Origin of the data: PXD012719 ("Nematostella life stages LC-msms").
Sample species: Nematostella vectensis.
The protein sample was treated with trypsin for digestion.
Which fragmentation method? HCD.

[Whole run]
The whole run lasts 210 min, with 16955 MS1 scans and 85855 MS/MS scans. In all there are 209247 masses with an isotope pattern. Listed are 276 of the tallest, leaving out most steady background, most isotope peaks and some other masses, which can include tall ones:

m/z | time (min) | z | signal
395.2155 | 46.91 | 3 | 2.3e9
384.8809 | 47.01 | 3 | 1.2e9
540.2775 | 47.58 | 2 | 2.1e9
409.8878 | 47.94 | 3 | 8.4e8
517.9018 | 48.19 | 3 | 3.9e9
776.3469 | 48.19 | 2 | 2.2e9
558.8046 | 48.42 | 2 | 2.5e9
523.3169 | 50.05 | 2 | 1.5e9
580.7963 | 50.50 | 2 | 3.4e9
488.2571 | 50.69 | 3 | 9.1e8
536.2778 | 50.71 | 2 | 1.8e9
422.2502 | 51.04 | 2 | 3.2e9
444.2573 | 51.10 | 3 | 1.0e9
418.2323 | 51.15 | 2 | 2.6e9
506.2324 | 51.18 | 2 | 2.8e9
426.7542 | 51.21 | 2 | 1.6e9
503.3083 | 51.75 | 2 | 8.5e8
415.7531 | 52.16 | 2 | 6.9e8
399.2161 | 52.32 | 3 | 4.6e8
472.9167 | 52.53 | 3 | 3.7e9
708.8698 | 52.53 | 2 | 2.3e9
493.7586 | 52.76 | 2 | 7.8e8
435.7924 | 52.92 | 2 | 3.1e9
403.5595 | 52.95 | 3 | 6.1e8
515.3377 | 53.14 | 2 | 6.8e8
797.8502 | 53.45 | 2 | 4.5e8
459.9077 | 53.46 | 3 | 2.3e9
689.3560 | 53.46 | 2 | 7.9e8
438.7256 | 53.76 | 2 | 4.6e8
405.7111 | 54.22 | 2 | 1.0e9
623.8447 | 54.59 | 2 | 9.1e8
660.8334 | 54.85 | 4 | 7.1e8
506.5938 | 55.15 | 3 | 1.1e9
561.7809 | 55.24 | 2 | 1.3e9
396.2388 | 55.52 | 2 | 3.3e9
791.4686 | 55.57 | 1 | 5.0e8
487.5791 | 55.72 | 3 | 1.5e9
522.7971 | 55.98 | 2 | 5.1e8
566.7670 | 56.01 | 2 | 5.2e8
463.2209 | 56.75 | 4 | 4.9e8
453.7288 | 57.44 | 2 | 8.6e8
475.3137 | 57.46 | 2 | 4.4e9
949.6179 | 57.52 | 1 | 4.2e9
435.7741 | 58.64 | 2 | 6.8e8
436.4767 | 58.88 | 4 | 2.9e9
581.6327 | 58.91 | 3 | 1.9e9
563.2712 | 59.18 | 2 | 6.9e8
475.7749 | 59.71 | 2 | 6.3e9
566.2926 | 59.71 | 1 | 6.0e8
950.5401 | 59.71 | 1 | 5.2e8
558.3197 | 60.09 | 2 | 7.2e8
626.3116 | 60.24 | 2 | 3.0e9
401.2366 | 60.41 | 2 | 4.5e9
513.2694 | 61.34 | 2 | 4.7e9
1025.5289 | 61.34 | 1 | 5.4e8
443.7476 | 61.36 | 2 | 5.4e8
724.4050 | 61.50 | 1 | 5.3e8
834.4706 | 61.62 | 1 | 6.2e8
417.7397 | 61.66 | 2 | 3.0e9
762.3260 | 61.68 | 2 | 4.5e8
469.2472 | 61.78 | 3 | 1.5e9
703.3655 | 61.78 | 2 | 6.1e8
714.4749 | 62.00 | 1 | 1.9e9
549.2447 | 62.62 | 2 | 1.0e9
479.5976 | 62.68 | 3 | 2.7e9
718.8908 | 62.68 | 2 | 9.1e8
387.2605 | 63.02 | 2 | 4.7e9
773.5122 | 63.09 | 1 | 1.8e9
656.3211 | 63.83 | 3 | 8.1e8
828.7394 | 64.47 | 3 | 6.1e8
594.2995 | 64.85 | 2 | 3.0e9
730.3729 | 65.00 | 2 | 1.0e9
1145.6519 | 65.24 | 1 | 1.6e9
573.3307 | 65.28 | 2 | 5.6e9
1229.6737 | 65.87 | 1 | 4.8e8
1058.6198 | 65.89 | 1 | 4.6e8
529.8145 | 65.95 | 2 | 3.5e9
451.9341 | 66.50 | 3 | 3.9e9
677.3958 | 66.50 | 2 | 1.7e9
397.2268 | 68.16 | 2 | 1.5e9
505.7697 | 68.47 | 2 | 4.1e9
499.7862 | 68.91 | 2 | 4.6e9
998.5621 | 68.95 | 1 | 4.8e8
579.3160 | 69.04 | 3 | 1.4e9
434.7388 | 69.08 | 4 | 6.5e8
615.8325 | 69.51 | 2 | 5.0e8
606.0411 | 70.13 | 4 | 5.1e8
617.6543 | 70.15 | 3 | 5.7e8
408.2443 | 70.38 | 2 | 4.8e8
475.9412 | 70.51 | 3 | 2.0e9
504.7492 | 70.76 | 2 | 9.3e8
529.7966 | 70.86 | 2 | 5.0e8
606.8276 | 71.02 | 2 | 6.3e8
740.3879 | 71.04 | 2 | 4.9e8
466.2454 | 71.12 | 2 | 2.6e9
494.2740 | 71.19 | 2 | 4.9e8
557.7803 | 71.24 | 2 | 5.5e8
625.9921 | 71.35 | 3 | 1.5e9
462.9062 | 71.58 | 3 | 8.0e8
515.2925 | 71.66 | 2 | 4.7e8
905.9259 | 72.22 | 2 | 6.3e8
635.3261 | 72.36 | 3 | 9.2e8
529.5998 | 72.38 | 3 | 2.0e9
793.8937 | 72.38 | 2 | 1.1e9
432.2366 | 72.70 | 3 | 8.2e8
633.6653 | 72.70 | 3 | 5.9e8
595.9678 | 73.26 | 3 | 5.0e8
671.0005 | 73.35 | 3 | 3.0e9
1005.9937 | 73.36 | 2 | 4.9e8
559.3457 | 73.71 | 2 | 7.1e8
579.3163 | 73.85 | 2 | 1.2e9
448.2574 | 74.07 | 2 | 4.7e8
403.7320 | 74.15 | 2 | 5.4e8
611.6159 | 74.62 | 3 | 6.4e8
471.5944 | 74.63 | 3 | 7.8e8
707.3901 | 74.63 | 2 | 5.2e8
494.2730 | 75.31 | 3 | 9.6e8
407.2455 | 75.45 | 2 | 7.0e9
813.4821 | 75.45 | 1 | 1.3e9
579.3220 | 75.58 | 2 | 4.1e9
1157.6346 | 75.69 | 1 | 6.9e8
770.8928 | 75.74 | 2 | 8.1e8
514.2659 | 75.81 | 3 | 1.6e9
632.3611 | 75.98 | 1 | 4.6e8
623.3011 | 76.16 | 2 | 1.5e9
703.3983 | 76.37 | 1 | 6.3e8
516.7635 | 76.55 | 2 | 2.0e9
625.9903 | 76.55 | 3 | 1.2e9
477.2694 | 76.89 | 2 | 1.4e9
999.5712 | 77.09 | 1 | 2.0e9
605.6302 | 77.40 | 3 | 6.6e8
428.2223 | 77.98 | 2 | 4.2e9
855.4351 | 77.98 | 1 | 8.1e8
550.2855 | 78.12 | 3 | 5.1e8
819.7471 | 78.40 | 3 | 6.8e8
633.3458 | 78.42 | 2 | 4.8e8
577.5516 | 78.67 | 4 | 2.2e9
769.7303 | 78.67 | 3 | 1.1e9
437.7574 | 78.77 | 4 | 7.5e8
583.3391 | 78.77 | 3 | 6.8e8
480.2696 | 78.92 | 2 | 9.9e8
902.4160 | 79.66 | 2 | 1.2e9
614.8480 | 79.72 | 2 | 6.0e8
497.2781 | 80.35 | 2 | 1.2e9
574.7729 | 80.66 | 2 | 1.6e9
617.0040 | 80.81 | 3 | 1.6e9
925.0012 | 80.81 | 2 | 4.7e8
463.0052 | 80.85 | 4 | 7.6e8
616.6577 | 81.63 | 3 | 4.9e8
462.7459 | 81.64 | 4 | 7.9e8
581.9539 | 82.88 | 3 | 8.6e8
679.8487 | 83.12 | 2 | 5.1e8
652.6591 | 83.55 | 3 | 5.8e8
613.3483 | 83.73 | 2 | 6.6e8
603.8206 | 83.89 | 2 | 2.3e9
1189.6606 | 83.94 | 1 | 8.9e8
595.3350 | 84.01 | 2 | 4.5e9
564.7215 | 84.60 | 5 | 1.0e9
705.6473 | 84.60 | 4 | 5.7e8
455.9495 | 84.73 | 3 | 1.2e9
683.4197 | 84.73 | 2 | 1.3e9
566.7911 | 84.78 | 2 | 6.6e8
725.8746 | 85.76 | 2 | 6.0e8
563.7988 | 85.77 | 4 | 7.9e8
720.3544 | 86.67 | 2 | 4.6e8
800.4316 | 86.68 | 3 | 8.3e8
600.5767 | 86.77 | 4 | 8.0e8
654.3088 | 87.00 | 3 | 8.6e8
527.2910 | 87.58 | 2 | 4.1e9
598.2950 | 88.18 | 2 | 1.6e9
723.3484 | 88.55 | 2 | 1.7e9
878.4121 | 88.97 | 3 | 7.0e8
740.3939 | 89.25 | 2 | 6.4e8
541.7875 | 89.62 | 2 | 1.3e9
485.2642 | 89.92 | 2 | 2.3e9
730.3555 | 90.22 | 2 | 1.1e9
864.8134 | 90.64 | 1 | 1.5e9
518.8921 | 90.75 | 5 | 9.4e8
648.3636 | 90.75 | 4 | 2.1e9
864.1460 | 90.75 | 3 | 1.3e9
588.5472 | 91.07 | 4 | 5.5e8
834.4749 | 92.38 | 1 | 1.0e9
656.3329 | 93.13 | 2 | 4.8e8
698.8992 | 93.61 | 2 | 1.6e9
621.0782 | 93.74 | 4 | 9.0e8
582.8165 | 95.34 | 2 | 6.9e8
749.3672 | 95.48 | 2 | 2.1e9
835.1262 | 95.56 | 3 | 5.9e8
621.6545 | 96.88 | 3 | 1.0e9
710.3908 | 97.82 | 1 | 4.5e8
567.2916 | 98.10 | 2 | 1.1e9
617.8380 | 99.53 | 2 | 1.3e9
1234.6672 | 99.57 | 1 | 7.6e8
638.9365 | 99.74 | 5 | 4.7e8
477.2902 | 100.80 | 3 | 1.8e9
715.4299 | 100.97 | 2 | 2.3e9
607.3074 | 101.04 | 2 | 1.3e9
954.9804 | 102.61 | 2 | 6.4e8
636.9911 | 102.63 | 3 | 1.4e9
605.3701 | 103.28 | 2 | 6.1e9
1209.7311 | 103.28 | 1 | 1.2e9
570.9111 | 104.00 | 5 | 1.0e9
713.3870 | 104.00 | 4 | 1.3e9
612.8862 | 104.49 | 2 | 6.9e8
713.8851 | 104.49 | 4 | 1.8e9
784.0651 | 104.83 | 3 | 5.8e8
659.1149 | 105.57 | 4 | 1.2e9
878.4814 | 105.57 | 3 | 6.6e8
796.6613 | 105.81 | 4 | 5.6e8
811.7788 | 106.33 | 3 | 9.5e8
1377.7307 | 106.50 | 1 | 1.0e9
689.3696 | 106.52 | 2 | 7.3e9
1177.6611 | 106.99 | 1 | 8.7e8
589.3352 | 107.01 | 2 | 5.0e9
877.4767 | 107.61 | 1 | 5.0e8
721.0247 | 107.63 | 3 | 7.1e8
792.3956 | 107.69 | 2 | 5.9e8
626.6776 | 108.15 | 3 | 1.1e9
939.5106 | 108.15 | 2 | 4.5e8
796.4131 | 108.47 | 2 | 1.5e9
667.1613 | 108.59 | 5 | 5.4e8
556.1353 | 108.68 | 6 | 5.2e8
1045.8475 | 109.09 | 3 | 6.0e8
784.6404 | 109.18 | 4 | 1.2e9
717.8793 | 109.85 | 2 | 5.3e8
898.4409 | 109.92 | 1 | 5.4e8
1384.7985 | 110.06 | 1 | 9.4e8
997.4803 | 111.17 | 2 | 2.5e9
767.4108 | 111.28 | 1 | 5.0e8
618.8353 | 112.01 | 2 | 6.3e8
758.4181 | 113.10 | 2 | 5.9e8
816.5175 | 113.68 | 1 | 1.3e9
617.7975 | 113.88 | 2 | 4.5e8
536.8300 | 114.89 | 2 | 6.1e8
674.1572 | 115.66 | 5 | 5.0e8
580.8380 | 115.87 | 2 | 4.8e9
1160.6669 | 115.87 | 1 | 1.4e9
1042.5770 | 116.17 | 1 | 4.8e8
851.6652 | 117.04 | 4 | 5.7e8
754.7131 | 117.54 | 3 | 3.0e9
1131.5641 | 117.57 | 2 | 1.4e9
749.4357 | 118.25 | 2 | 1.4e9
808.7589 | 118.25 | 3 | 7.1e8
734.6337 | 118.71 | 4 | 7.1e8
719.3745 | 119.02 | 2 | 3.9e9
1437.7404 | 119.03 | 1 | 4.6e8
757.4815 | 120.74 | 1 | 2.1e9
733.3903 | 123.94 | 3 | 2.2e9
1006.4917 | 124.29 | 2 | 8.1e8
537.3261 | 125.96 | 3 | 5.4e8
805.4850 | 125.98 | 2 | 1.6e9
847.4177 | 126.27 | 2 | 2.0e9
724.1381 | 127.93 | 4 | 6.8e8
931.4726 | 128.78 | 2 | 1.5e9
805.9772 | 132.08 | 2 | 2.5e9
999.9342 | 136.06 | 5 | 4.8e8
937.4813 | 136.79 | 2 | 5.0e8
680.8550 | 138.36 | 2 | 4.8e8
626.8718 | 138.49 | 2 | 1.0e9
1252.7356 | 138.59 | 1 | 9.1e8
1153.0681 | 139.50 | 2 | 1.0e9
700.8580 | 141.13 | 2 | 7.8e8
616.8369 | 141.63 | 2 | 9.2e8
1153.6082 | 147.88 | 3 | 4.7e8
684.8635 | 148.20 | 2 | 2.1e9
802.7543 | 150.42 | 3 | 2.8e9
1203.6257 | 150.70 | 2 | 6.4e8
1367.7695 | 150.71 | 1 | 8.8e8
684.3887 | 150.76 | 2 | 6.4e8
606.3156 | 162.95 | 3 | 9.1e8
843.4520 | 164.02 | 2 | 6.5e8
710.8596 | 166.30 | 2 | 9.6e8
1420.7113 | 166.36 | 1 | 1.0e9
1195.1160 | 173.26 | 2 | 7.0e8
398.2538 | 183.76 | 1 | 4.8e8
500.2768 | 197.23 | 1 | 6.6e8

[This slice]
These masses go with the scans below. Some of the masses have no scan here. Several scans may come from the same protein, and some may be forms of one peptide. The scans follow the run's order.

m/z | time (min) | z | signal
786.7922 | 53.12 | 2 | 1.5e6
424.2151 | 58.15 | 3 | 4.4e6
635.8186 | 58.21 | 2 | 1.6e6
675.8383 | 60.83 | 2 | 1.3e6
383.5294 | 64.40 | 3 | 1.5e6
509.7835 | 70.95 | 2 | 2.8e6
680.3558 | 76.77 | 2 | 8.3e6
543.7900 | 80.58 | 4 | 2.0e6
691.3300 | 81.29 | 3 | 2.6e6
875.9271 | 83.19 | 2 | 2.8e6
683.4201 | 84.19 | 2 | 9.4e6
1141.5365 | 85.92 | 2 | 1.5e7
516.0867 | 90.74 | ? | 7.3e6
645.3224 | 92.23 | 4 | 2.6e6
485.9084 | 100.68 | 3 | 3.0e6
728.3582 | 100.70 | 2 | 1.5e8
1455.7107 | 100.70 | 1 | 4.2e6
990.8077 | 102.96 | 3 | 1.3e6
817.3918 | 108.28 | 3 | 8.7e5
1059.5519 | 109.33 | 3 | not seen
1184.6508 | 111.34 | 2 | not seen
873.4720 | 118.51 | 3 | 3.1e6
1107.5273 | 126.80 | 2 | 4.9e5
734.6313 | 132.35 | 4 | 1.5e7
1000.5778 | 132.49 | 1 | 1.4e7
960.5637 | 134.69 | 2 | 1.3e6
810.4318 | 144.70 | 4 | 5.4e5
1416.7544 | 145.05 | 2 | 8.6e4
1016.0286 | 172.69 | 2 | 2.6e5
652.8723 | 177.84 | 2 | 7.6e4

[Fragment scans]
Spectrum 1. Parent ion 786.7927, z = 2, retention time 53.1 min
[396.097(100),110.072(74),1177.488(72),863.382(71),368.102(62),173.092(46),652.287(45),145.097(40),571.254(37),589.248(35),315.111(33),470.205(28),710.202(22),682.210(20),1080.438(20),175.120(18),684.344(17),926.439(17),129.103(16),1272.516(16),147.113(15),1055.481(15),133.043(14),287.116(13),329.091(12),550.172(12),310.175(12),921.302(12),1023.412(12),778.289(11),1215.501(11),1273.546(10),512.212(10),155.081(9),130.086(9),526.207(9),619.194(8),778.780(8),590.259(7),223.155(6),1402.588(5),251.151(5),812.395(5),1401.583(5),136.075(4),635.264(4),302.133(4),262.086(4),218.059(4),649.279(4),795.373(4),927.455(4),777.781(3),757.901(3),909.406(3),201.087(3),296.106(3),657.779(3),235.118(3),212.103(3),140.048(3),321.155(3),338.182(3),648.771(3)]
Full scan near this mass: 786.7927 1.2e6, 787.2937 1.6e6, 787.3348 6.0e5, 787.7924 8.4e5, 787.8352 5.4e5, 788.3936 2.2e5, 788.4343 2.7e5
Fragment assignments: 175.120 is y(1) +R, 338.182 is y(2) +Y, 652.287 is y(5) +PGC[Carbamidomethyl], 863.382 is y(7) +PN, 1023.412 is y(8) +C[Carbamidomethyl], 512.212 is y(8)^2+, 1080.438 is y(9) +G, 1177.488 is y(10) +P, 589.248 is y(10)^2+, 657.779 is y(11)^2+ +H, 396.097 is b(3) +C[Pyro-carbamidomethyl]DH, 550.172 is b(5) +PG, 710.202 is b(6) +C[Carbamidomethyl], 921.302 is b(8) +PN, 321.155 is y(2)-NH3, 635.264 is y(5)-NH3, 368.102 is a(3), 682.210 is a(6), 777.781 is precursor-H2O^2+, 155.081 is PG internal, 212.103 is PN internal, 218.059 is GC[Carbamidomethyl] internal, 235.118 is HP internal, 315.111 is PGC[Carbamidomethyl] internal, 526.207 is PGC[Carbamidomethyl]PN internal, 110.072 is imm(H), 133.043 is imm(C(cam)), 136.075 is imm(Y)
Putative peptide: C[Pyro-carbamidomethyl]DHPGC[Carbamidomethyl]PNPGC[Carbamidomethyl]YR (likely, 75%); else anything else (long shot, 25%)

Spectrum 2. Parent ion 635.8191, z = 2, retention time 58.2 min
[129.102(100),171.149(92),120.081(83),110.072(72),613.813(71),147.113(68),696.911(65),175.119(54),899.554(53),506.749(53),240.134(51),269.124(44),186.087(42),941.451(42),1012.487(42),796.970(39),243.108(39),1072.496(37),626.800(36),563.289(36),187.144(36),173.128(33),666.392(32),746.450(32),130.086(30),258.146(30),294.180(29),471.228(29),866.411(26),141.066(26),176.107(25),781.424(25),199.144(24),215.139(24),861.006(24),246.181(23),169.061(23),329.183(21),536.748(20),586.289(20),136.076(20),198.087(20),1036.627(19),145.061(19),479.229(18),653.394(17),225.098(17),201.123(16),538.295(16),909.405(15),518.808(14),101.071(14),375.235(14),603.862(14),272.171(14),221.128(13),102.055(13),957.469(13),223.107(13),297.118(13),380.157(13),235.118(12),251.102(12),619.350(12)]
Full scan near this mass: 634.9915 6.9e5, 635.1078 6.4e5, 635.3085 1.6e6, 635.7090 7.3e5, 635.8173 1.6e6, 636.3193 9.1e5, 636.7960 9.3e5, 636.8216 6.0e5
Fragment assignments: 147.113 is y(1) +K, 294.180 is y(2) +F, 957.469 is y(8), 479.229 is y(8)^2+, 1072.496 is y(9) +D, 536.748 is y(9)^2+, 586.289 is y(10)^2+ +V, 199.144 is b(2) +VV, 129.102 is y(1)-H2O, 130.086 is y(1)-NH3, 171.149 is a(2), 102.055 is imm(E), 120.081 is imm(F)
Putative peptide: VVDGSKFDEFK (near certain, 98%)

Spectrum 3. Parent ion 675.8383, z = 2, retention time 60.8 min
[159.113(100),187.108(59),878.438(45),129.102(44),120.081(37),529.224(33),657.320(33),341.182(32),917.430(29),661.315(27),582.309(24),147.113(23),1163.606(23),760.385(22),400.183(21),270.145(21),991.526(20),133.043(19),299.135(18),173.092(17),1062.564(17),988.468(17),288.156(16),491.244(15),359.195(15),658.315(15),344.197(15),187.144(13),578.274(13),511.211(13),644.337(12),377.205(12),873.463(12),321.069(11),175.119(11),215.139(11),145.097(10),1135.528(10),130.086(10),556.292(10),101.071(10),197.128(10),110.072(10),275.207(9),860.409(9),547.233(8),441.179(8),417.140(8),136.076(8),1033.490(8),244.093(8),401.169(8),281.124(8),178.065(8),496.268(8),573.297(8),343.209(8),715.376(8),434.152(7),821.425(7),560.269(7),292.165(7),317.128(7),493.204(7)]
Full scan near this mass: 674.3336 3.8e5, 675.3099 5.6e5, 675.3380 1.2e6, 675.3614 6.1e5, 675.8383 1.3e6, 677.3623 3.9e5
Fragment assignments: 175.119 is y(1) +R, 343.209 is y(3) +PA, 573.297 is y(5) +TE, 644.337 is y(6) +A, 860.409 is y(8) +SE, 917.430 is y(9) +G, 988.468 is y(10) +A, 1135.528 is y(11) +F, 215.139 is b(2) +LT, 197.128 is b(2)-H2O, 344.197 is b(3)-H2O, 187.144 is a(2), 120.081 is imm(F)
Putative peptide: LTFAGSEATEPAR with an M+1 precursor (near certain, 99%)

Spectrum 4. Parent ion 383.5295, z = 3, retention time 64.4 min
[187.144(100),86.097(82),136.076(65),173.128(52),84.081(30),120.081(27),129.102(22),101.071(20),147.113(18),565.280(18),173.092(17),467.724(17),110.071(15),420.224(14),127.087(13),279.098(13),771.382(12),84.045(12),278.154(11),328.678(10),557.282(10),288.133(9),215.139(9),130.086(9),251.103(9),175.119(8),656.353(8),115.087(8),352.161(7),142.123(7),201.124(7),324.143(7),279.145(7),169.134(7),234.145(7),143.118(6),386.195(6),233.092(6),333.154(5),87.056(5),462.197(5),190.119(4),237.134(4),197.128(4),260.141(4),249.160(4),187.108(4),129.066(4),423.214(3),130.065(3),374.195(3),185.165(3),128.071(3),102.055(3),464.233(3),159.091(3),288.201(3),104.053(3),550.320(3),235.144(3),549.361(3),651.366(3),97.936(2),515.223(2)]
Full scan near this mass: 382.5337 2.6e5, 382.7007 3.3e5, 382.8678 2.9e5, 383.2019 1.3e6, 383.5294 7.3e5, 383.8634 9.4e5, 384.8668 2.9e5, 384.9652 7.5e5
Fragment assignments: 147.113 is y(1) +K, 234.145 is y(2) +S, 420.224 is y(3) +W, 557.282 is y(4) +H, 279.145 is y(4)^2+, 656.353 is y(5) +V, 328.678 is y(5)^2+, 771.382 is y(6) +D, 386.195 is y(6)^2+, 467.724 is y(7)^2+ +Y, 215.139 is b(2) +TI, 129.102 is y(1)-H2O, 130.086 is y(1)-NH3, 197.128 is b(2)-H2O, 187.144 is a(2), 237.134 is VH internal, 251.103 is YD-CO internal, 279.098 is YD internal, 324.143 is HW internal, 352.161 is DVH internal, 423.214 is VHW internal, 515.223 is YDVH internal, 84.081 is imm(K-NH3), 86.097 is imm(L/I), 110.071 is imm(H), 136.076 is imm(Y), 159.091 is imm(W)
Putative peptide: TIYDVHWSK (near certain, 99%)

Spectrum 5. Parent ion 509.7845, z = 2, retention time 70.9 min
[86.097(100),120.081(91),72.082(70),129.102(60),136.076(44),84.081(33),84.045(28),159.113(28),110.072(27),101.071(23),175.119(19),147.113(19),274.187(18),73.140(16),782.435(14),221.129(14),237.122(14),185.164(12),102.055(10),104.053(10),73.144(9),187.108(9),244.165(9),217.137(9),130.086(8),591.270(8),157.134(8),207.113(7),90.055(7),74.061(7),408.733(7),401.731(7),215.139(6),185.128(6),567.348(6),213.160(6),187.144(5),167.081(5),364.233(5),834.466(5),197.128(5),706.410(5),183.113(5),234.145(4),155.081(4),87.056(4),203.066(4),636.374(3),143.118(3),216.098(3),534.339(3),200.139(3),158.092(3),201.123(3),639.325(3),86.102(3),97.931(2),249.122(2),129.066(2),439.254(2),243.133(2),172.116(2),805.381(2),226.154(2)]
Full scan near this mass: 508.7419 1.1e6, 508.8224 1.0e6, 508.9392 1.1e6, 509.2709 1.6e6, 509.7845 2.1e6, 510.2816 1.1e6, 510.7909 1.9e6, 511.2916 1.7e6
Fragment assignments: 90.055 is y(1) +A, 237.122 is y(2) +F, 226.154 is b(2) +KP, 567.348 is b(5) +VEL, 782.435 is b(7) +SQ, 636.374 is b(6)-H2O, 439.254 is PVEL internal, 72.082 is imm(V), 84.045 is imm(E-H2O), 84.081 is imm(K-NH3), 86.097 is imm(L/I), 101.071 is imm(Q), 102.055 is imm(E), 120.081 is imm(F)
Putative peptide: KPVELSQFA (very likely, 95%)

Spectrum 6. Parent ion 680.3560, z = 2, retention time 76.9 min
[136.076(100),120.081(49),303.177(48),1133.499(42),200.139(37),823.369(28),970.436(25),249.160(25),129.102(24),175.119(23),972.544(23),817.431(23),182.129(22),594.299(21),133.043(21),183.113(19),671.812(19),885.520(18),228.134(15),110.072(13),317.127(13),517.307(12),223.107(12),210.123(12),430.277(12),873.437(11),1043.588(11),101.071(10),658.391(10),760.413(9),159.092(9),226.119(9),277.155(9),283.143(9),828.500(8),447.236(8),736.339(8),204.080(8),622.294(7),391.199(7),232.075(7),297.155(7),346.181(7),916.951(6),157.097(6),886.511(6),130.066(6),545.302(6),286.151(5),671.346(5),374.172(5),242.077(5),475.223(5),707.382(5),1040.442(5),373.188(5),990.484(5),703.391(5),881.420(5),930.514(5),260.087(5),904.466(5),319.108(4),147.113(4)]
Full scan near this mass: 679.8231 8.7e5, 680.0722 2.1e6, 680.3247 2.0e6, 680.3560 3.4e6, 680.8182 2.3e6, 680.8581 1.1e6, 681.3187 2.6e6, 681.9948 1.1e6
Fragment assignments: 175.119 is y(1) +R, 430.277 is y(4) +GVV, 545.302 is y(5) +D, 658.391 is y(6) +I, 828.500 is y(8) +GI, 885.520 is y(9) +G, 972.544 is y(10) +S, 1043.588 is y(11) +A, 157.097 is b(2) +GV, 317.127 is b(3) +C[Carbamidomethyl], 129.102 is a(2), 671.346 is precursor-H2O^2+, 133.043 is imm(C(cam))
Putative peptide: GVC[Carbamidomethyl]ASGGIIDGVVR (near certain, 99%)

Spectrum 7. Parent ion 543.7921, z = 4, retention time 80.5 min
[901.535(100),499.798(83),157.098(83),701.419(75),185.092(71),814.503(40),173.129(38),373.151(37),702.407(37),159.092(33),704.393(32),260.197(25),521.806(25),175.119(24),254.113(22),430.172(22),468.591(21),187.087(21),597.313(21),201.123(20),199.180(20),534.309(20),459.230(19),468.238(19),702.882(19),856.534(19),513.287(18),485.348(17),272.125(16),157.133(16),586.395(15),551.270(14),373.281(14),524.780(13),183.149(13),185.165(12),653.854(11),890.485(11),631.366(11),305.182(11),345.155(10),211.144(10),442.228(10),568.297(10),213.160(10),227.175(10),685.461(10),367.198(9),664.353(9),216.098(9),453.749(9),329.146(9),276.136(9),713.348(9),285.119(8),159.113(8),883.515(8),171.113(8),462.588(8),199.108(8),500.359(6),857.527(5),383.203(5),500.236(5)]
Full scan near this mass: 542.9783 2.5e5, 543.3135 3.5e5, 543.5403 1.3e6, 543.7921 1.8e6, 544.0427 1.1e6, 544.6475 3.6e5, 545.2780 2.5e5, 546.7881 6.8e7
Fragment assignments: 305.182 is y(3) +TGK, 704.393 is y(7), 890.485 is y(9) +SV, 551.270 is b(4), 276.136 is b(4)^2+, 664.353 is b(5) +L, 383.203 is b(6)^2+ +T, 201.123 is y(4)-NH3^2+, 468.238 is b(8)-H2O^2+, 524.780 is b(9)-H2O^2+, 568.297 is b(10)-H2O^2+
Putative peptide: RHEQLTSTLSQSVTNALTGK with an M+1 precursor (toss-up, 45%); else anything else (toss-up, 55%)

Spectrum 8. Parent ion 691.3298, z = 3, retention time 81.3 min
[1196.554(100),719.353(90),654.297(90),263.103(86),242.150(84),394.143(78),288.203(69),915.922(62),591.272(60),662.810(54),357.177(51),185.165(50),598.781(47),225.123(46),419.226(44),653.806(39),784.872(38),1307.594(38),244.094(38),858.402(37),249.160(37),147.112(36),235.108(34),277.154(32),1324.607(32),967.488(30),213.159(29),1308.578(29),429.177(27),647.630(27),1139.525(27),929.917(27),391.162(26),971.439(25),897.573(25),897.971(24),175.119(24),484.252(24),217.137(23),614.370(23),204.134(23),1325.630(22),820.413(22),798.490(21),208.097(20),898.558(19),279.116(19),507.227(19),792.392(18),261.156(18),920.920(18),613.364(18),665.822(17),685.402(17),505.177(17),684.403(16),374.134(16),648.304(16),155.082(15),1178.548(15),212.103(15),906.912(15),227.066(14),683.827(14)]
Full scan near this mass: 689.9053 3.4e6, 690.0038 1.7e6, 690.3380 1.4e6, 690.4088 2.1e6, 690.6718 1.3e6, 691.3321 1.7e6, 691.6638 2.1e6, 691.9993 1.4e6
Fragment assignments: 147.112 is y(1) +K, 204.134 is y(2) +G, 261.156 is y(3) +G, 419.226 is y(5) +GT, 591.272 is y(7) +GD, 820.413 is y(9) +TK, 967.488 is y(10) +F, 1139.525 is y(12) +GD, 1196.554 is y(13) +G, 598.781 is y(13)^2+, 1324.607 is y(14) +Q, 662.810 is y(14)^2+, 719.353 is y(15)^2+ +I, 784.872 is y(16)^2+ +M, 858.402 is y(17)^2+ +F, 915.922 is y(18)^2+ +D, 242.150 is b(2) +IQ, 357.177 is b(3) +D, 1178.548 is y(13)-H2O, 1307.594 is y(14)-NH3, 653.806 is y(14)-H2O^2+, 654.297 is y(14)-NH3^2+, 906.912 is y(18)-H2O^2+, 971.439 is y(19)-NH3^2+, 225.123 is b(2)-NH3, 235.108 is DF-CO internal, 244.094 is QD internal, 263.103 is DF internal, 279.116 is FM internal, 391.162 is QDF internal, 394.143 is DFM internal, 507.227 is DFMI internal
Putative peptide: IQDFMIQGGDFTKGDGTGGK (near certain, 99%)

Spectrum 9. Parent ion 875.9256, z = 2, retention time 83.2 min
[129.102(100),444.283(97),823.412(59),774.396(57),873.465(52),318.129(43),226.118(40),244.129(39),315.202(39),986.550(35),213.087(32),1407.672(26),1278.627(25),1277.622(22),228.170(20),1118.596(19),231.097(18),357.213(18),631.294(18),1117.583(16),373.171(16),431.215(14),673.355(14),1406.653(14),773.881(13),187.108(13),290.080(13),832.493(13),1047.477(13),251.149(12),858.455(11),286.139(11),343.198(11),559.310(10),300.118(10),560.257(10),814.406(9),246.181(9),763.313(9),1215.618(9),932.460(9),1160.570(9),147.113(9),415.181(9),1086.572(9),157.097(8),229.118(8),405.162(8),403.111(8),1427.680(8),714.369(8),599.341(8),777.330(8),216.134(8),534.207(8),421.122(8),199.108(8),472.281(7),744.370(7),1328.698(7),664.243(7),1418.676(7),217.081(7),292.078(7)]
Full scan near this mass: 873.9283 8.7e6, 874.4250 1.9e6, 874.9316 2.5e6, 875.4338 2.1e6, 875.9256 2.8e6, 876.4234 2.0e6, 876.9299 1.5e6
Fragment assignments: 147.113 is y(1) +K, 246.181 is y(2) +V, 444.283 is y(4) +PT, 559.310 is y(5) +D, 673.355 is y(6) +N, 774.396 is y(7) +T, 873.465 is y(8) +V, 986.550 is y(9) +I, 1117.583 is y(10) +M, 1277.622 is y(11) +C[Carbamidomethyl], 1406.653 is y(12) +E, 187.108 is b(2) +VS, 244.129 is b(3) +G, 343.198 is b(4) +V, 763.313 is b(7) +EC[Carbamidomethyl]M, 129.102 is y(1)-H2O, 228.170 is y(2)-H2O, 744.370 is y(13)-H2O^2+, 226.118 is b(3)-H2O, 216.134 is a(3), 315.202 is a(4), 286.139 is GVE internal, 373.171 is SGVE internal, 403.111 is EC[Carbamidomethyl]M-H2O internal, 405.162 is C[Carbamidomethyl]MI internal, 421.122 is EC[Carbamidomethyl]M internal, 534.207 is EC[Carbamidomethyl]MI internal, 1118.596 is y(10) 13C, 1278.627 is y(11) 13C
Putative peptide: VSGVEC[Carbamidomethyl]MIVTNDPTVK with an M+2 precursor (very likely, 90%)

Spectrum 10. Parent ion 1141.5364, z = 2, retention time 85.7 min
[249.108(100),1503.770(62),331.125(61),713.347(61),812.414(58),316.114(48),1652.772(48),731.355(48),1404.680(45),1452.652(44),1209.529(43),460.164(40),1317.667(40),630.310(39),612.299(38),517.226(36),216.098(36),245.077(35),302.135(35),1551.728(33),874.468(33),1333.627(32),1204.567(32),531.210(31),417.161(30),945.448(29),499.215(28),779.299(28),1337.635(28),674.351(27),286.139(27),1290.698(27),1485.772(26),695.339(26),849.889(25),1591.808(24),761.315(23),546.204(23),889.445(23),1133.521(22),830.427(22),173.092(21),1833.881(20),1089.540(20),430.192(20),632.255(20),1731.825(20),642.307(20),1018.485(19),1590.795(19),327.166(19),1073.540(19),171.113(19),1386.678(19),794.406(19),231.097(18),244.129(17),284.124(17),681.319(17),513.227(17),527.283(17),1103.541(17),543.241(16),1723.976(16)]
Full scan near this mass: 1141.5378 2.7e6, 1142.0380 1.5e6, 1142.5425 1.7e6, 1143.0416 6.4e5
Fragment assignments: 249.108 is y(2) +TE, 779.299 is y(7), 1209.529 is y(11), 1337.635 is y(12) +K, 1452.652 is y(13) +D, 1551.728 is y(14) +V, 1652.772 is y(15) +T, 171.113 is b(2) +VA, 286.139 is b(3) +D, 430.192 is b(5) +SG, 517.226 is b(6) +S, 630.310 is b(7) +L, 731.355 is b(8) +T, 830.427 is b(9) +V, 945.448 is b(10) +D, 1073.540 is b(11) +K, 1317.667 is b(13) +PF, 1404.680 is b(14) +S, 1503.770 is b(15) +V, 1590.795 is b(16) +S, 1833.881 is b(18) +QD, 231.097 is y(2)-H2O, 302.135 is y(3)-H2O, 546.204 is y(5)-H2O, 499.215 is b(6)-H2O, 612.299 is b(7)-H2O, 713.347 is b(8)-H2O, 812.414 is b(9)-H2O, 1386.678 is b(14)-H2O, 1485.772 is b(15)-H2O, 173.092 is AT internal, 216.098 is SQ internal, 244.129 is DK internal, 245.077 is DE internal, 316.114 is DEA internal, 331.125 is SQD internal, 417.161 is DEAT internal, 460.164 is SQDE internal, 1591.808 is b(16) 13C
Putative peptide: VADSGSLTVDKPFSVSQDEATE (near certain, 99%)

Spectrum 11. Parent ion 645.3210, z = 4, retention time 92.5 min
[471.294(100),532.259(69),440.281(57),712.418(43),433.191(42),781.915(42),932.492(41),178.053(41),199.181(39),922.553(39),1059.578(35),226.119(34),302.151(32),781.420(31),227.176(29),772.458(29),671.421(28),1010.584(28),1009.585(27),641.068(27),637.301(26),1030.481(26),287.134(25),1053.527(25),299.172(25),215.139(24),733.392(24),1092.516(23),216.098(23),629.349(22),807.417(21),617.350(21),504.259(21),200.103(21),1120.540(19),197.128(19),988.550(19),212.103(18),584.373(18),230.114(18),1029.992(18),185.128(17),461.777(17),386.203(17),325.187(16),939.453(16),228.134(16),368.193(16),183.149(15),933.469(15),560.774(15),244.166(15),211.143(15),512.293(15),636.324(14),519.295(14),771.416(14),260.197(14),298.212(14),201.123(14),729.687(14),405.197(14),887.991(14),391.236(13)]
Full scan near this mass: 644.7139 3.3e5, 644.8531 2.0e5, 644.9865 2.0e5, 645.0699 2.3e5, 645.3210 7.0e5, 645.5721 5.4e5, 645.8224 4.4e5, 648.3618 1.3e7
Fragment assignments: 391.236 is y(3) +LMK, 637.301 is y(5) +MD, 807.417 is y(7) +GI, 1120.540 is y(10) +PSE, 560.774 is y(10)^2+, 1029.992 is y(19)^2+, 519.295 is b(4), 729.687 is b(20)^3+, 226.119 is b(2)-H2O
Putative peptide: KDFKPPGLN[Deamidated]ESKDPSEGIMDLMK with an M+1 precursor (toss-up, 55%); else anything else (toss-up, 45%)

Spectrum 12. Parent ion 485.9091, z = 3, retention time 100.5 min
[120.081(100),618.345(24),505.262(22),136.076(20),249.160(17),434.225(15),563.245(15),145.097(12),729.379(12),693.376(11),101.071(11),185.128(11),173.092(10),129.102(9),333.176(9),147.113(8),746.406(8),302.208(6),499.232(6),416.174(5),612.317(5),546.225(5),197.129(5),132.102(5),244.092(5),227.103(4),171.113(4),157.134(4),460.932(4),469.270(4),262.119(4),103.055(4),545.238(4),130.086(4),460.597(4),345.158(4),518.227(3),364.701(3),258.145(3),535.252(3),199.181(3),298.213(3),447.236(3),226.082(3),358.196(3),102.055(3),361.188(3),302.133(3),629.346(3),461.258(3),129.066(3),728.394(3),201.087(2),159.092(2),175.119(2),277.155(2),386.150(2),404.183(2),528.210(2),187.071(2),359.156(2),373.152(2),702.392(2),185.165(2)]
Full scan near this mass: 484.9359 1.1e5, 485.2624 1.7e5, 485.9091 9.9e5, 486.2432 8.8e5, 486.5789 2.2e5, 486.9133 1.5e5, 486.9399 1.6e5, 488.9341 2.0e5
Fragment assignments: 147.113 is y(1) +K, 333.176 is y(3) +GE, 434.225 is y(4) +T, 505.262 is y(5) +A, 618.345 is y(6) +L, 746.406 is y(7) +Q, 447.236 is y(8)^2+ +F, 173.092 is b(2) +TA, 302.133 is b(3) +E, 416.174 is b(4) +N, 563.245 is b(5) +F, 129.102 is y(1)-H2O, 130.086 is y(1)-NH3, 258.145 is y(2)-H2O, 728.394 is y(7)-H2O, 729.379 is y(7)-NH3, 364.701 is y(7)-H2O^2+, 545.238 is b(5)-H2O, 546.225 is b(5)-NH3, 145.097 is a(2), 535.252 is a(5), 157.134 is LA-CO internal, 185.128 is LA internal, 187.071 is GE internal, 201.087 is AE internal, 226.082 is EN-H2O internal, 244.092 is EN internal, 262.119 is NF internal, 359.156 is ATGE internal, 101.071 is imm(Q), 102.055 is imm(E), 120.081 is imm(F)
Putative peptide: TAENFFQLATGEK (near certain, 99%)

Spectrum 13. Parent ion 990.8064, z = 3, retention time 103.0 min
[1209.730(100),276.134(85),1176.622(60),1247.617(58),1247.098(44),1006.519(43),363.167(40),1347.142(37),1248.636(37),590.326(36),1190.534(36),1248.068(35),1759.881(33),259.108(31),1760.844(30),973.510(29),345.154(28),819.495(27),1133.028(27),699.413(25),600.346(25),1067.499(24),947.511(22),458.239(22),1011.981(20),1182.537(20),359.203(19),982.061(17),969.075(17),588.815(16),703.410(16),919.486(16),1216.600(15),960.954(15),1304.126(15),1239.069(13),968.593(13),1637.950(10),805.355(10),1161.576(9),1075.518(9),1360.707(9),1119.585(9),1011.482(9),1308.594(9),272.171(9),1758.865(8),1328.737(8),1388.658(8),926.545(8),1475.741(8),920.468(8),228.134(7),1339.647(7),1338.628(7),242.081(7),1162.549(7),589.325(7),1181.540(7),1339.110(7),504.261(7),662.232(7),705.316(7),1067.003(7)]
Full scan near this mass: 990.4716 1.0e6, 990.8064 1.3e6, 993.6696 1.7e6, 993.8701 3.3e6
Fragment assignments: 590.326 is y(5), 703.410 is y(6) +I, 919.486 is y(8) +SE, 1006.519 is y(9) +S, 1176.622 is y(11) +GL, 588.815 is y(11)^2+, 960.954 is y(18)^2+, 1011.482 is y(19)^2+ +T, 1075.518 is y(20)^2+ +Q, 1133.028 is y(21)^2+ +D, 1190.534 is y(22)^2+ +D, 1247.098 is y(23)^2+ +L, 1347.142 is y(25)^2+ +SL, 276.134 is b(2) +FQ, 363.167 is b(3) +S, 1162.549 is b(10), 1067.003 is y(20)-NH3^2+, 1181.540 is y(22)-H2O^2+, 1338.628 is y(25)-NH3^2+, 259.108 is b(2)-NH3, 345.154 is b(3)-H2O, 458.239 is b(4)-H2O, 1011.981 is y(19)^2+ 13C, 1067.499 is y(20)-NH3^2+ 13C
Putative peptide: FQSLLDDQTNSEDDIAGLSSEISNNKK with an M+2 precursor (near certain, 99%)

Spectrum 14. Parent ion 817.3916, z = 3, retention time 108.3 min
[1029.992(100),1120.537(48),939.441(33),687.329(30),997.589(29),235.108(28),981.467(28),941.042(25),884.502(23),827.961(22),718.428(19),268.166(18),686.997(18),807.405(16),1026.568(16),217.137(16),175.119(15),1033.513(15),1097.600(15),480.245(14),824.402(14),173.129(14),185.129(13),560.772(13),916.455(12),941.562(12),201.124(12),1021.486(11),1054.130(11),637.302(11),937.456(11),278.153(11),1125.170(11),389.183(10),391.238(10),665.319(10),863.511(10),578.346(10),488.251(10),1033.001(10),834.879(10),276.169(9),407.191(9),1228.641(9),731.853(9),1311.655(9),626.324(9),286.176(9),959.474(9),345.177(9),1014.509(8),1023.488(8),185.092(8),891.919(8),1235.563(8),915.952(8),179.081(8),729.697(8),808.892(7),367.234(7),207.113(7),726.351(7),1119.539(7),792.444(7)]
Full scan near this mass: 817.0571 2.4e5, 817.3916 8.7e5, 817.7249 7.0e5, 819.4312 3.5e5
Fragment assignments: 278.153 is y(2) +MK, 391.238 is y(3) +L, 637.302 is y(5) +MD, 807.405 is y(7) +GI, 1023.488 is y(9) +SE, 1120.537 is y(10) +P, 560.772 is y(10)^2+, 1235.563 is y(11) +D, 981.467 is y(18)^2+, 1029.992 is y(19)^2+ +P, 686.997 is y(19)^3+, 729.697 is y(20)^3+ +K, 488.251 is b(4), 665.319 is b(12)^2+, 1021.486 is y(19)-NH3^2+, 235.108 is a(2), 268.166 is PGL internal, 345.177 is ESK internal, 480.245 is PPGLN[Deamidated] internal, 687.329 is y(19)^3+ 13C
Putative peptide: DFKPPGLN[Deamidated]ESKDPSEGIMDLMK with an M+1 precursor (very likely, 90%)

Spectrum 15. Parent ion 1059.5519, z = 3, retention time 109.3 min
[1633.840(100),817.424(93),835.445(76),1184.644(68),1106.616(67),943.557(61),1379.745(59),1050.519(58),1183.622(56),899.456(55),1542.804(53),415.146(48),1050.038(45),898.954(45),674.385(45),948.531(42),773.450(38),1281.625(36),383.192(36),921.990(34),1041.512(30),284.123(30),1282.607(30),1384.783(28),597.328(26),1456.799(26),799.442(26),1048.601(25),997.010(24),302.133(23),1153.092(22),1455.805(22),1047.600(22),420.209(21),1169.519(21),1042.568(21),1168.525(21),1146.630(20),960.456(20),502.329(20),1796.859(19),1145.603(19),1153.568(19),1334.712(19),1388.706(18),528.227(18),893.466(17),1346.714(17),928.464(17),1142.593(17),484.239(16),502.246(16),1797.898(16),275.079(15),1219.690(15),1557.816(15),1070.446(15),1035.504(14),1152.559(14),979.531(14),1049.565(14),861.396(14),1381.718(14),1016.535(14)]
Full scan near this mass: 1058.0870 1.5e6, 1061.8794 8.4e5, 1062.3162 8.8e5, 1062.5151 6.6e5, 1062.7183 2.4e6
Fragment assignments: 502.329 is y(4), 674.385 is y(6) +GD, 773.450 is y(7) +V, 943.557 is y(9) +GI, 1106.616 is y(10) +Y, 1219.690 is y(11) +I, 1334.712 is y(12) +D, 1633.840 is y(15) +PSD, 817.424 is y(15)^2+, 898.954 is y(16)^2+ +Y, 997.010 is y(18)^2+ +PV, 302.133 is b(3) +DVS, 502.246 is b(5) +VT, 1183.622 is b(11), 1379.745 is b(13) +PV, 1542.804 is b(14) +Y, 1035.504 is b(19)^2+, 284.123 is b(3)-H2O, 383.192 is b(4)-H2O, 484.239 is b(5)-H2O, 597.328 is b(6)-H2O, 415.146 is PSDD internal, 528.227 is PSDDI internal, 899.456 is y(16)^2+ 13C
Putative peptide: DVSVTIEKPVDPVYPSDDIYGIVGDNLKK with an M+1 precursor (very likely, 90%)

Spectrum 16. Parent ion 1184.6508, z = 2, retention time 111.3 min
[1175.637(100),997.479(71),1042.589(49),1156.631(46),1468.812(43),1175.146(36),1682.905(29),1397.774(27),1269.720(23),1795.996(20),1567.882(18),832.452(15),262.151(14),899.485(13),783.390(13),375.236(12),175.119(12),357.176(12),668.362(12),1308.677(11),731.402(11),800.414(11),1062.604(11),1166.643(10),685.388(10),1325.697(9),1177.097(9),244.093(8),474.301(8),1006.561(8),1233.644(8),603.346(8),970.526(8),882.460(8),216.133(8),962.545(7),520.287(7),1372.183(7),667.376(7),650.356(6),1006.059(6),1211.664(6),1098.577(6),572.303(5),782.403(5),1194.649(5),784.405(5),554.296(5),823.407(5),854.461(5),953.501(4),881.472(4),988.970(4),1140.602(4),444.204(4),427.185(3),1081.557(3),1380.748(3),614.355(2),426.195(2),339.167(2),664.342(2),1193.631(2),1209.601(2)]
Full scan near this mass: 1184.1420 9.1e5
Fragment assignments: 175.119 is y(1) +R, 262.151 is y(2) +S, 375.236 is y(3) +I, 474.301 is y(4) +V, 603.346 is y(5) +E, 731.402 is y(6) +Q, 832.452 is y(7) +T, 1042.589 is y(9) +PL, 1156.631 is y(10) +N, 1269.720 is y(11) +L, 1397.774 is y(12) +Q, 1468.812 is y(13) +A, 1567.882 is y(14) +V, 1682.905 is y(15) +D, 1795.996 is y(16) +L, 962.545 is y(17)^2+ +K, 1006.059 is y(18)^2+ +S, 1062.604 is y(19)^2+ +L, 244.093 is b(2) +QD, 357.176 is b(3) +L, 444.204 is b(4) +S, 572.303 is b(5) +K, 685.388 is b(6) +L, 800.414 is b(7) +D, 899.485 is b(8) +V, 970.526 is b(9) +A, 1098.577 is b(10) +Q, 1211.664 is b(11) +L, 1325.697 is b(12) +N, 1380.748 is y(12)-NH3, 339.167 is b(3)-H2O, 426.195 is b(4)-H2O, 427.185 is b(4)-NH3, 554.296 is b(5)-H2O, 667.376 is b(6)-H2O, 668.362 is b(6)-NH3, 782.403 is b(7)-H2O, 783.390 is b(7)-NH3, 881.472 is b(8)-H2O, 882.460 is b(8)-NH3, 953.501 is b(9)-NH3, 1081.557 is b(10)-NH3, 1308.677 is b(12)-NH3, 1175.146 is precursor-H2O^2+, 1175.637 is precursor-NH3^2+, 216.133 is SK internal, 1006.561 is y(18)^2+ 13C
Putative peptide: QDLSKLDVAQLNPLTQEVISR with an M+1 precursor (near certain, 99%)

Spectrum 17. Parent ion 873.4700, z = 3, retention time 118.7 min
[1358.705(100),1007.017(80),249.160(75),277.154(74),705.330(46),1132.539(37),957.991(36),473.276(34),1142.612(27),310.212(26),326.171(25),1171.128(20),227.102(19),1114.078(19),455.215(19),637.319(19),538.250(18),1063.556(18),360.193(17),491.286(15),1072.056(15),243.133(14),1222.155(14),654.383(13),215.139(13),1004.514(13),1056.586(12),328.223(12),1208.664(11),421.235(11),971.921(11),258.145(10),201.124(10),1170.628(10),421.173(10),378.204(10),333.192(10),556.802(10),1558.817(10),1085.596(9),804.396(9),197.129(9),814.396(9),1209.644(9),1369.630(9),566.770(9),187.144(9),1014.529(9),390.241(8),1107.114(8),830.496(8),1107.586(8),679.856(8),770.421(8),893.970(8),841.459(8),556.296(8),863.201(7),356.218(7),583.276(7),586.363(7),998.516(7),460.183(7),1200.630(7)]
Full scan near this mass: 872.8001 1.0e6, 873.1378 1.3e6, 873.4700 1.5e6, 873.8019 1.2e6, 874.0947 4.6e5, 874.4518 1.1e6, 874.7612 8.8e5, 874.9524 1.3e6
Fragment assignments: 705.330 is y(6), 804.396 is y(7) +V, 1004.514 is y(9) +SL, 1358.705 is y(12) +PKE, 679.856 is y(12)^2+, 1558.817 is y(14) +TV, 893.970 is y(16)^2+ +VE, 1007.017 is y(18)^2+ +PE, 1063.556 is y(19)^2+ +L, 1114.078 is y(20)^2+ +T, 1170.628 is y(21)^2+ +I, 277.154 is b(2) +IY, 390.241 is b(3) +I, 491.286 is b(4) +T, 473.276 is b(4)-H2O, 586.363 is b(5)-H2O, 841.459 is b(15)-H2O^2+, 249.160 is a(2), 187.144 is IT-CO internal, 197.129 is VP internal, 201.124 is TV internal, 215.139 is IT internal, 227.102 is PE internal, 258.145 is KE internal, 310.212 is LVP internal, 326.171 is PEV internal, 328.223 is ITL internal, 360.193 is YIT-H2O internal, 378.204 is YIT internal, 455.215 is PEVE internal, 654.383 is PKESLV internal, 1171.128 is y(21)^2+ 13C
Putative peptide: IYITLPEVETVPKESLVPNFGDR with an M+2 precursor (very likely, 90%)

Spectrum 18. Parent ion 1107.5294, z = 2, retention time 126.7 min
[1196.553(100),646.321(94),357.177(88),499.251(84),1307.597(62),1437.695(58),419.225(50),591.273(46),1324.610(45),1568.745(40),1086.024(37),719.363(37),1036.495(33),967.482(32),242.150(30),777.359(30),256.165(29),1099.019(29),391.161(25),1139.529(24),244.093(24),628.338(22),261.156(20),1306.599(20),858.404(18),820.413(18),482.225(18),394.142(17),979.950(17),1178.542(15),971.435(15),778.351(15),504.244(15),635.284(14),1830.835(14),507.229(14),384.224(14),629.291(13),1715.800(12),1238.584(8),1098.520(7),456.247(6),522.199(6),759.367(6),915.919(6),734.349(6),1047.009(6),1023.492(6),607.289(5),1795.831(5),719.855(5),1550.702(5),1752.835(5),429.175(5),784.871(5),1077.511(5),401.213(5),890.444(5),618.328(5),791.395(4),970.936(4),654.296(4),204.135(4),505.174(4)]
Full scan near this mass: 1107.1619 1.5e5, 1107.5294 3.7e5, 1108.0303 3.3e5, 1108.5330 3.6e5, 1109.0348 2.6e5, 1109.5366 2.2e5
Compared with scan 8, the neutral mass is about 142.08 Da heavier. Shared peaks include scan 8's y(9), y(10), y(12), y(13), y(14), y(16)^2+, y(17)^2+ and y(18)^2+. Moved by the same mass: scan 8's b(2) to 384.224 (b(3) here), b(3) to 499.251 (b(4) here).
Fragment assignments: 204.135 is y(2) +GK, 261.156 is y(3) +G, 419.225 is y(5) +GT, 591.273 is y(7) +GD, 719.363 is y(8) +K, 820.413 is y(9) +T, 967.482 is y(10) +F, 1139.529 is y(12) +GD, 1196.553 is y(13) +G, 1324.610 is y(14) +Q, 1437.695 is y(15) +I, 1568.745 is y(16) +M, 784.871 is y(16)^2+, 1715.800 is y(17) +F, 858.404 is y(17)^2+, 1830.835 is y(18) +D, 915.919 is y(18)^2+, 979.950 is y(19)^2+ +Q, 1036.495 is y(20)^2+ +I, 256.165 is b(2) +[Carbamyl]-VI, 384.224 is b(3) +Q, 499.251 is b(4) +D, 646.321 is b(5) +F, 777.359 is b(6) +M, 890.444 is b(7) +I, 1795.831 is b(16), 401.213 is y(5)-H2O, 1178.542 is y(13)-H2O, 1306.599 is y(14)-H2O, 1307.597 is y(14)-NH3, 654.296 is y(14)-NH3^2+, 970.936 is y(19)-H2O^2+, 971.435 is y(19)-NH3^2+, 482.225 is b(4)-NH3, 629.291 is b(5)-NH3, 618.328 is a(5), 1098.520 is precursor-H2O^2+, 1099.019 is precursor-NH3^2+, 242.150 is IQ internal, 244.093 is QD internal, 357.177 is IQD internal, 391.161 is QDF internal, 394.142 is DFM internal, 504.244 is IQDF internal, 507.229 is DFMI internal, 522.199 is QDFM internal
Putative peptide: [Carbamyl]-VIQDFMIQGGDFTKGDGTGGK (likely, 80%); else anything else (long shot, 20%)

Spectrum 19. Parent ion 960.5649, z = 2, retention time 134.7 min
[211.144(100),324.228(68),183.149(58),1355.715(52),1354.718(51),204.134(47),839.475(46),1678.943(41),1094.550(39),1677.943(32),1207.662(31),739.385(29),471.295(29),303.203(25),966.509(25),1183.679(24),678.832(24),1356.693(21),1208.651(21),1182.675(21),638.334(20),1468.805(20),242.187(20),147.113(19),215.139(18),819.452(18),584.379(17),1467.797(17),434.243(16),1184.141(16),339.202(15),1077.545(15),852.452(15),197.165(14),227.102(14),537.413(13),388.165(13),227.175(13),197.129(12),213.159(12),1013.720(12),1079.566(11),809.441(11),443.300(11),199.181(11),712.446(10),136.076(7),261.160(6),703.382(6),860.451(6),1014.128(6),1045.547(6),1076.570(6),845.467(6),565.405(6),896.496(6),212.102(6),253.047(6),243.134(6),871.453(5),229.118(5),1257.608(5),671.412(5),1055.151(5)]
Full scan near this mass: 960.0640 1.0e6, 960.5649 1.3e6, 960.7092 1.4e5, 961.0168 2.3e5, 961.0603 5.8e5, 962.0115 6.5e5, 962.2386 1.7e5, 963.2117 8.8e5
Fragment assignments: 147.113 is y(1) +K, 204.134 is y(2) +G, 303.203 is y(3) +V, 434.243 is y(4) +M, 638.334 is y(6) +GF, 739.385 is y(7) +T, 966.509 is y(9) +NI, 1207.662 is y(11) +LQ, 1354.718 is y(12) +F, 1467.797 is y(13) +I, 1677.943 is y(15) +PL, 839.475 is y(15)^2+, 242.187 is b(2) +KI, 565.405 is b(5) +PLI, 1076.570 is y(10)-H2O, 1077.545 is y(10)-NH3, 537.413 is a(5), 324.228 is IPL internal, 471.295 is PLIF internal, 584.379 is PLIFL internal, 1355.715 is y(12) 13C, 1468.805 is y(13) 13C, 1678.943 is y(15) 13C
Putative peptide: KIPLIFLQNITGFMVGK with an M+1 precursor (near certain, 99%)

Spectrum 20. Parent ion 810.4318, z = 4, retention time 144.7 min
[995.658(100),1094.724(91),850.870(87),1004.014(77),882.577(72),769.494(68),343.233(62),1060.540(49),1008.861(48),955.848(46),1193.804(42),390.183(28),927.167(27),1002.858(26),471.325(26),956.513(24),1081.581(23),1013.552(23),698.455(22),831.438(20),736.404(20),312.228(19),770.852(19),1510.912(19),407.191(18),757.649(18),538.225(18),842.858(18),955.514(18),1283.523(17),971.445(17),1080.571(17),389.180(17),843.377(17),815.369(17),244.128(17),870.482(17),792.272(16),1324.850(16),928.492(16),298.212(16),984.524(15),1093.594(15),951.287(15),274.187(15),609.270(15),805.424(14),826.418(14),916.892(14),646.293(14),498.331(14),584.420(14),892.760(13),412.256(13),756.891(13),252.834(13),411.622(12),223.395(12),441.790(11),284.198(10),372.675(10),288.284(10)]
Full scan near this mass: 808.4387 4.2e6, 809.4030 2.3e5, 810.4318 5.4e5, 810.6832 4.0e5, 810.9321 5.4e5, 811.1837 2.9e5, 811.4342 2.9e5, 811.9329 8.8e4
Fragment assignments: 343.233 is y(3) +PVK, 471.325 is y(4) +K, 584.420 is y(5) +L, 698.455 is y(6) +N, 769.494 is y(7) +A, 882.577 is y(8) +L, 441.790 is y(8)^2+, 995.658 is y(9) +I, 498.331 is y(9)^2+, 1094.724 is y(10) +V, 1193.804 is y(11) +V, 1324.850 is y(12) +M, 1510.912 is y(14) +DA, 1093.594 is y(20)^2+, 955.514 is y(27)^3+, 1008.861 is y(28)^3+ +C[Carbamidomethyl], 756.891 is y(28)^4+, 284.198 is y(5)-NH3^2+, 298.212 is ILA internal, 312.228 is VVI internal, 412.256 is ILAN internal, 955.848 is y(27)^3+ 13C
Putative peptide: TIC[Carbamidomethyl]SGLNGHIEMSSLQDAMVVILANLKPVK (very likely, 90%)

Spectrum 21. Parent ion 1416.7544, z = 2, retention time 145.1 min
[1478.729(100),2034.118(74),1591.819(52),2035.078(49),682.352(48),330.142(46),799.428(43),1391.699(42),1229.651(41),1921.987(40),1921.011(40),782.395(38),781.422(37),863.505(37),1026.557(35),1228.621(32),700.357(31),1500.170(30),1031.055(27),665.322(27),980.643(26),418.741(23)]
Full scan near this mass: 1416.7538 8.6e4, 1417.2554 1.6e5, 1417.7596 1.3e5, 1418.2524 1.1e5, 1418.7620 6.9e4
Fragment assignments: nothing assigned
Putative peptide: no peptide assigned

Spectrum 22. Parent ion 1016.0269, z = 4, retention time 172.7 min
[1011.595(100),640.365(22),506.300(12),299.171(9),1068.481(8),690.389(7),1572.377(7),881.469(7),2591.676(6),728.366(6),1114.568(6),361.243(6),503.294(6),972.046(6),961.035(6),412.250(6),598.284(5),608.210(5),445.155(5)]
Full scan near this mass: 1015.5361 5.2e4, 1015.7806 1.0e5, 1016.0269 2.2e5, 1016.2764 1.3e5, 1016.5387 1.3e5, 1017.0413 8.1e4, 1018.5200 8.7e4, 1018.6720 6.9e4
Fragment assignments: 503.294 is y(5), 1011.595 is y(11), 506.300 is y(11)^2+, 299.171 is b(3) +IAN, 412.250 is b(4) +L, 640.365 is b(6) +LD, 881.469 is b(9) +PGS, 445.155 is GEEE internal
Putative peptide: IANLLDPGSPFLELSQLAGYELYGEEEVPAGGIITGIGR with an M+2 precursor (toss-up, 45%); else IANLLDPGSPFLELSQ[Deamidated]LAGYELYGEEEVPAGGIITGIGR with an M+1 precursor (long shot, 15%); else anything else (toss-up, 40%)
The extra dalton could be deamidation or an isotope peak.

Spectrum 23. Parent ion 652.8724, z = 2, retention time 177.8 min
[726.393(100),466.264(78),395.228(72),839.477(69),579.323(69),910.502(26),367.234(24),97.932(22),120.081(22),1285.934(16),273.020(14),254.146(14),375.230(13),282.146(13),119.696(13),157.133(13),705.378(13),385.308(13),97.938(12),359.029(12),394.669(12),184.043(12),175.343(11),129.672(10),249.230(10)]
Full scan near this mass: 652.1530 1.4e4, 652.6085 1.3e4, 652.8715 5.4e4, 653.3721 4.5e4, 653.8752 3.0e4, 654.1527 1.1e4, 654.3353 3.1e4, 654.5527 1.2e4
Fragment assignments: 375.230 is y(3) +LSR, 579.323 is y(5) +GF, 726.393 is y(6) +F, 839.477 is y(7) +L, 910.502 is y(8) +A, 282.146 is b(3) +[Gln->pyro-Glu]-QGI, 395.228 is b(4) +L, 466.264 is b(5) +A, 254.146 is a(3), 367.234 is a(4), 120.081 is imm(F)
Putative peptide: [Gln->pyro-Glu]-QGILALFGFLSR (near certain, 99%)

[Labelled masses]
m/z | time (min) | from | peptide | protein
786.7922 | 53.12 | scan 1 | C[Pyro-carbamidomethyl]DHPGC[Carbamidomethyl]PNPGC[Carbamidomethyl]YR (uncertain) | protein-synthesizing GTPase (A7SBR9), if the peptide is right
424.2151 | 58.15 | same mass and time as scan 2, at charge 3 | VVDGSKFDEFK | methylcrotonoyl-CoA carboxylase (A7S0B5)
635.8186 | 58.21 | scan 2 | VVDGSKFDEFK | methylcrotonoyl-CoA carboxylase (A7S0B5)
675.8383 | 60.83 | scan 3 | LTFAGSEATEPAR with an M+1 precursor | Uncharacterized protein (A7T527)
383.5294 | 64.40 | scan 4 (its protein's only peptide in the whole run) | TIYDVHWSK | v1g226592 (rests on one peptide)
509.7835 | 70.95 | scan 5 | KPVELSQFA | A to I editase domain-containing protein (A7SHE8)
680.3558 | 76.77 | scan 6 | GVC[Carbamidomethyl]ASGGIIDGVVR | tRNA-binding domain-containing protein (A7RN11)
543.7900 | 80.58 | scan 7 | RHEQLTSTLSQSVTNALTGK with an M+1 precursor (only a guess) | Enhancer of mRNA-decapping protein 4 C-terminal domain-containing protein (A7T0T8), if the peptide is right
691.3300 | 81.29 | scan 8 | IQDFMIQGGDFTKGDGTGGK | Peptidyl-prolyl cis-trans isomerase (A7SNV5)
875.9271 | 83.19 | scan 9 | VSGVEC[Carbamidomethyl]MIVTNDPTVK with an M+2 precursor | methylcrotonoyl-CoA carboxylase (A7S0B5)
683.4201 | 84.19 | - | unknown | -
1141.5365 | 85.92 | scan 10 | VADSGSLTVDKPFSVSQDEATE | Peptidyl-prolyl cis-trans isomerase (A7SNV5)
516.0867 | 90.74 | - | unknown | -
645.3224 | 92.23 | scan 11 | KDFKPPGLN[Deamidated]ESKDPSEGIMDLMK with an M+1 precursor (uncertain) | Calcyclin-binding protein (A7S627), if the peptide is right
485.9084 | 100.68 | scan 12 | TAENFFQLATGEK | Peptidyl-prolyl cis-trans isomerase (A7SNV5)
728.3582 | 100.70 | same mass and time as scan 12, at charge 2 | TAENFFQLATGEK | Peptidyl-prolyl cis-trans isomerase (A7SNV5)
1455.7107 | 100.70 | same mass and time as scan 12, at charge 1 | TAENFFQLATGEK | Peptidyl-prolyl cis-trans isomerase (A7SNV5)
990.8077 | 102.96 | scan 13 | FQSLLDDQTNSEDDIAGLSSEISNNKK with an M+2 precursor | Enhancer of mRNA-decapping protein 4 C-terminal domain-containing protein (A7T0T8)
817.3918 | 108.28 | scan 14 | DFKPPGLN[Deamidated]ESKDPSEGIMDLMK with an M+1 precursor | Calcyclin-binding protein (A7S627)
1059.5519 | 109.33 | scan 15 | DVSVTIEKPVDPVYPSDDIYGIVGDNLKK with an M+1 precursor | methylcrotonoyl-CoA carboxylase (A7S0B5)
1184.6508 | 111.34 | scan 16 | QDLSKLDVAQLNPLTQEVISR with an M+1 precursor | protein-synthesizing GTPase (A7SBR9)
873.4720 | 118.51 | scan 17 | IYITLPEVETVPKESLVPNFGDR with an M+2 precursor | Calcyclin-binding protein (A7S627)
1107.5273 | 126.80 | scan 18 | [Carbamyl]-VIQDFMIQGGDFTKGDGTGGK (uncertain) | Peptidyl-prolyl cis-trans isomerase (A7SNV5), if the peptide is right
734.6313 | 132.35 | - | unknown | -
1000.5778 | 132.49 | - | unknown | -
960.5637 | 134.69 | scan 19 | KIPLIFLQNITGFMVGK with an M+1 precursor | methylcrotonoyl-CoA carboxylase (A7S0B5)
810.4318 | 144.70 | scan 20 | TIC[Carbamidomethyl]SGLNGHIEMSSLQDAMVVILANLKPVK | tRNA-binding domain-containing protein (A7RN11)
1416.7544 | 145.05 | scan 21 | unknown | -
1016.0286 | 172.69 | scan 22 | IANLLDPGSPFLELSQLAGYELYGEEEVPAGGIITGIGR with an M+2 precursor (only a guess) | methylcrotonoyl-CoA carboxylase (A7S0B5), if the peptide is right
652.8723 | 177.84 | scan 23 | [Gln->pyro-Glu]-QGILALFGFLSR | Protein TEX261 (A7RGW6)

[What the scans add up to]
- Scans 2, 9, 15 and 19: 4 peptides of methylcrotonoyl-CoA carboxylase (NEMVEDRAFT_v1g204823, A7S0B5). These scans cover residues 78-93, 251-279, 290-300 and 347-363 of its 515 residues. Scan 22 may belong here too.
- Scans 6 and 20: 2 peptides of tRNA-binding domain-containing protein (NEMVEDRAFT_v1g87276, A7RN11). These scans cover residues 31-60 and 142-155 of its 155 residues.
- Scans 8, 10 and 12: 3 peptides of Peptidyl-prolyl cis-trans isomerase (NEMVEDRAFT_v1g191841, A7SNV5). These scans cover residues 55-67, 80-99 and 182-203 of its 203 residues. Scan 18 may belong here too.
- Scans 14 and 17: 2 peptides of Calcyclin-binding protein (NEMVEDRAFT_v1g166897, A7S627). These scans cover residues 92-114 and 176-197 of its 227 residues. Scan 11 may belong here too.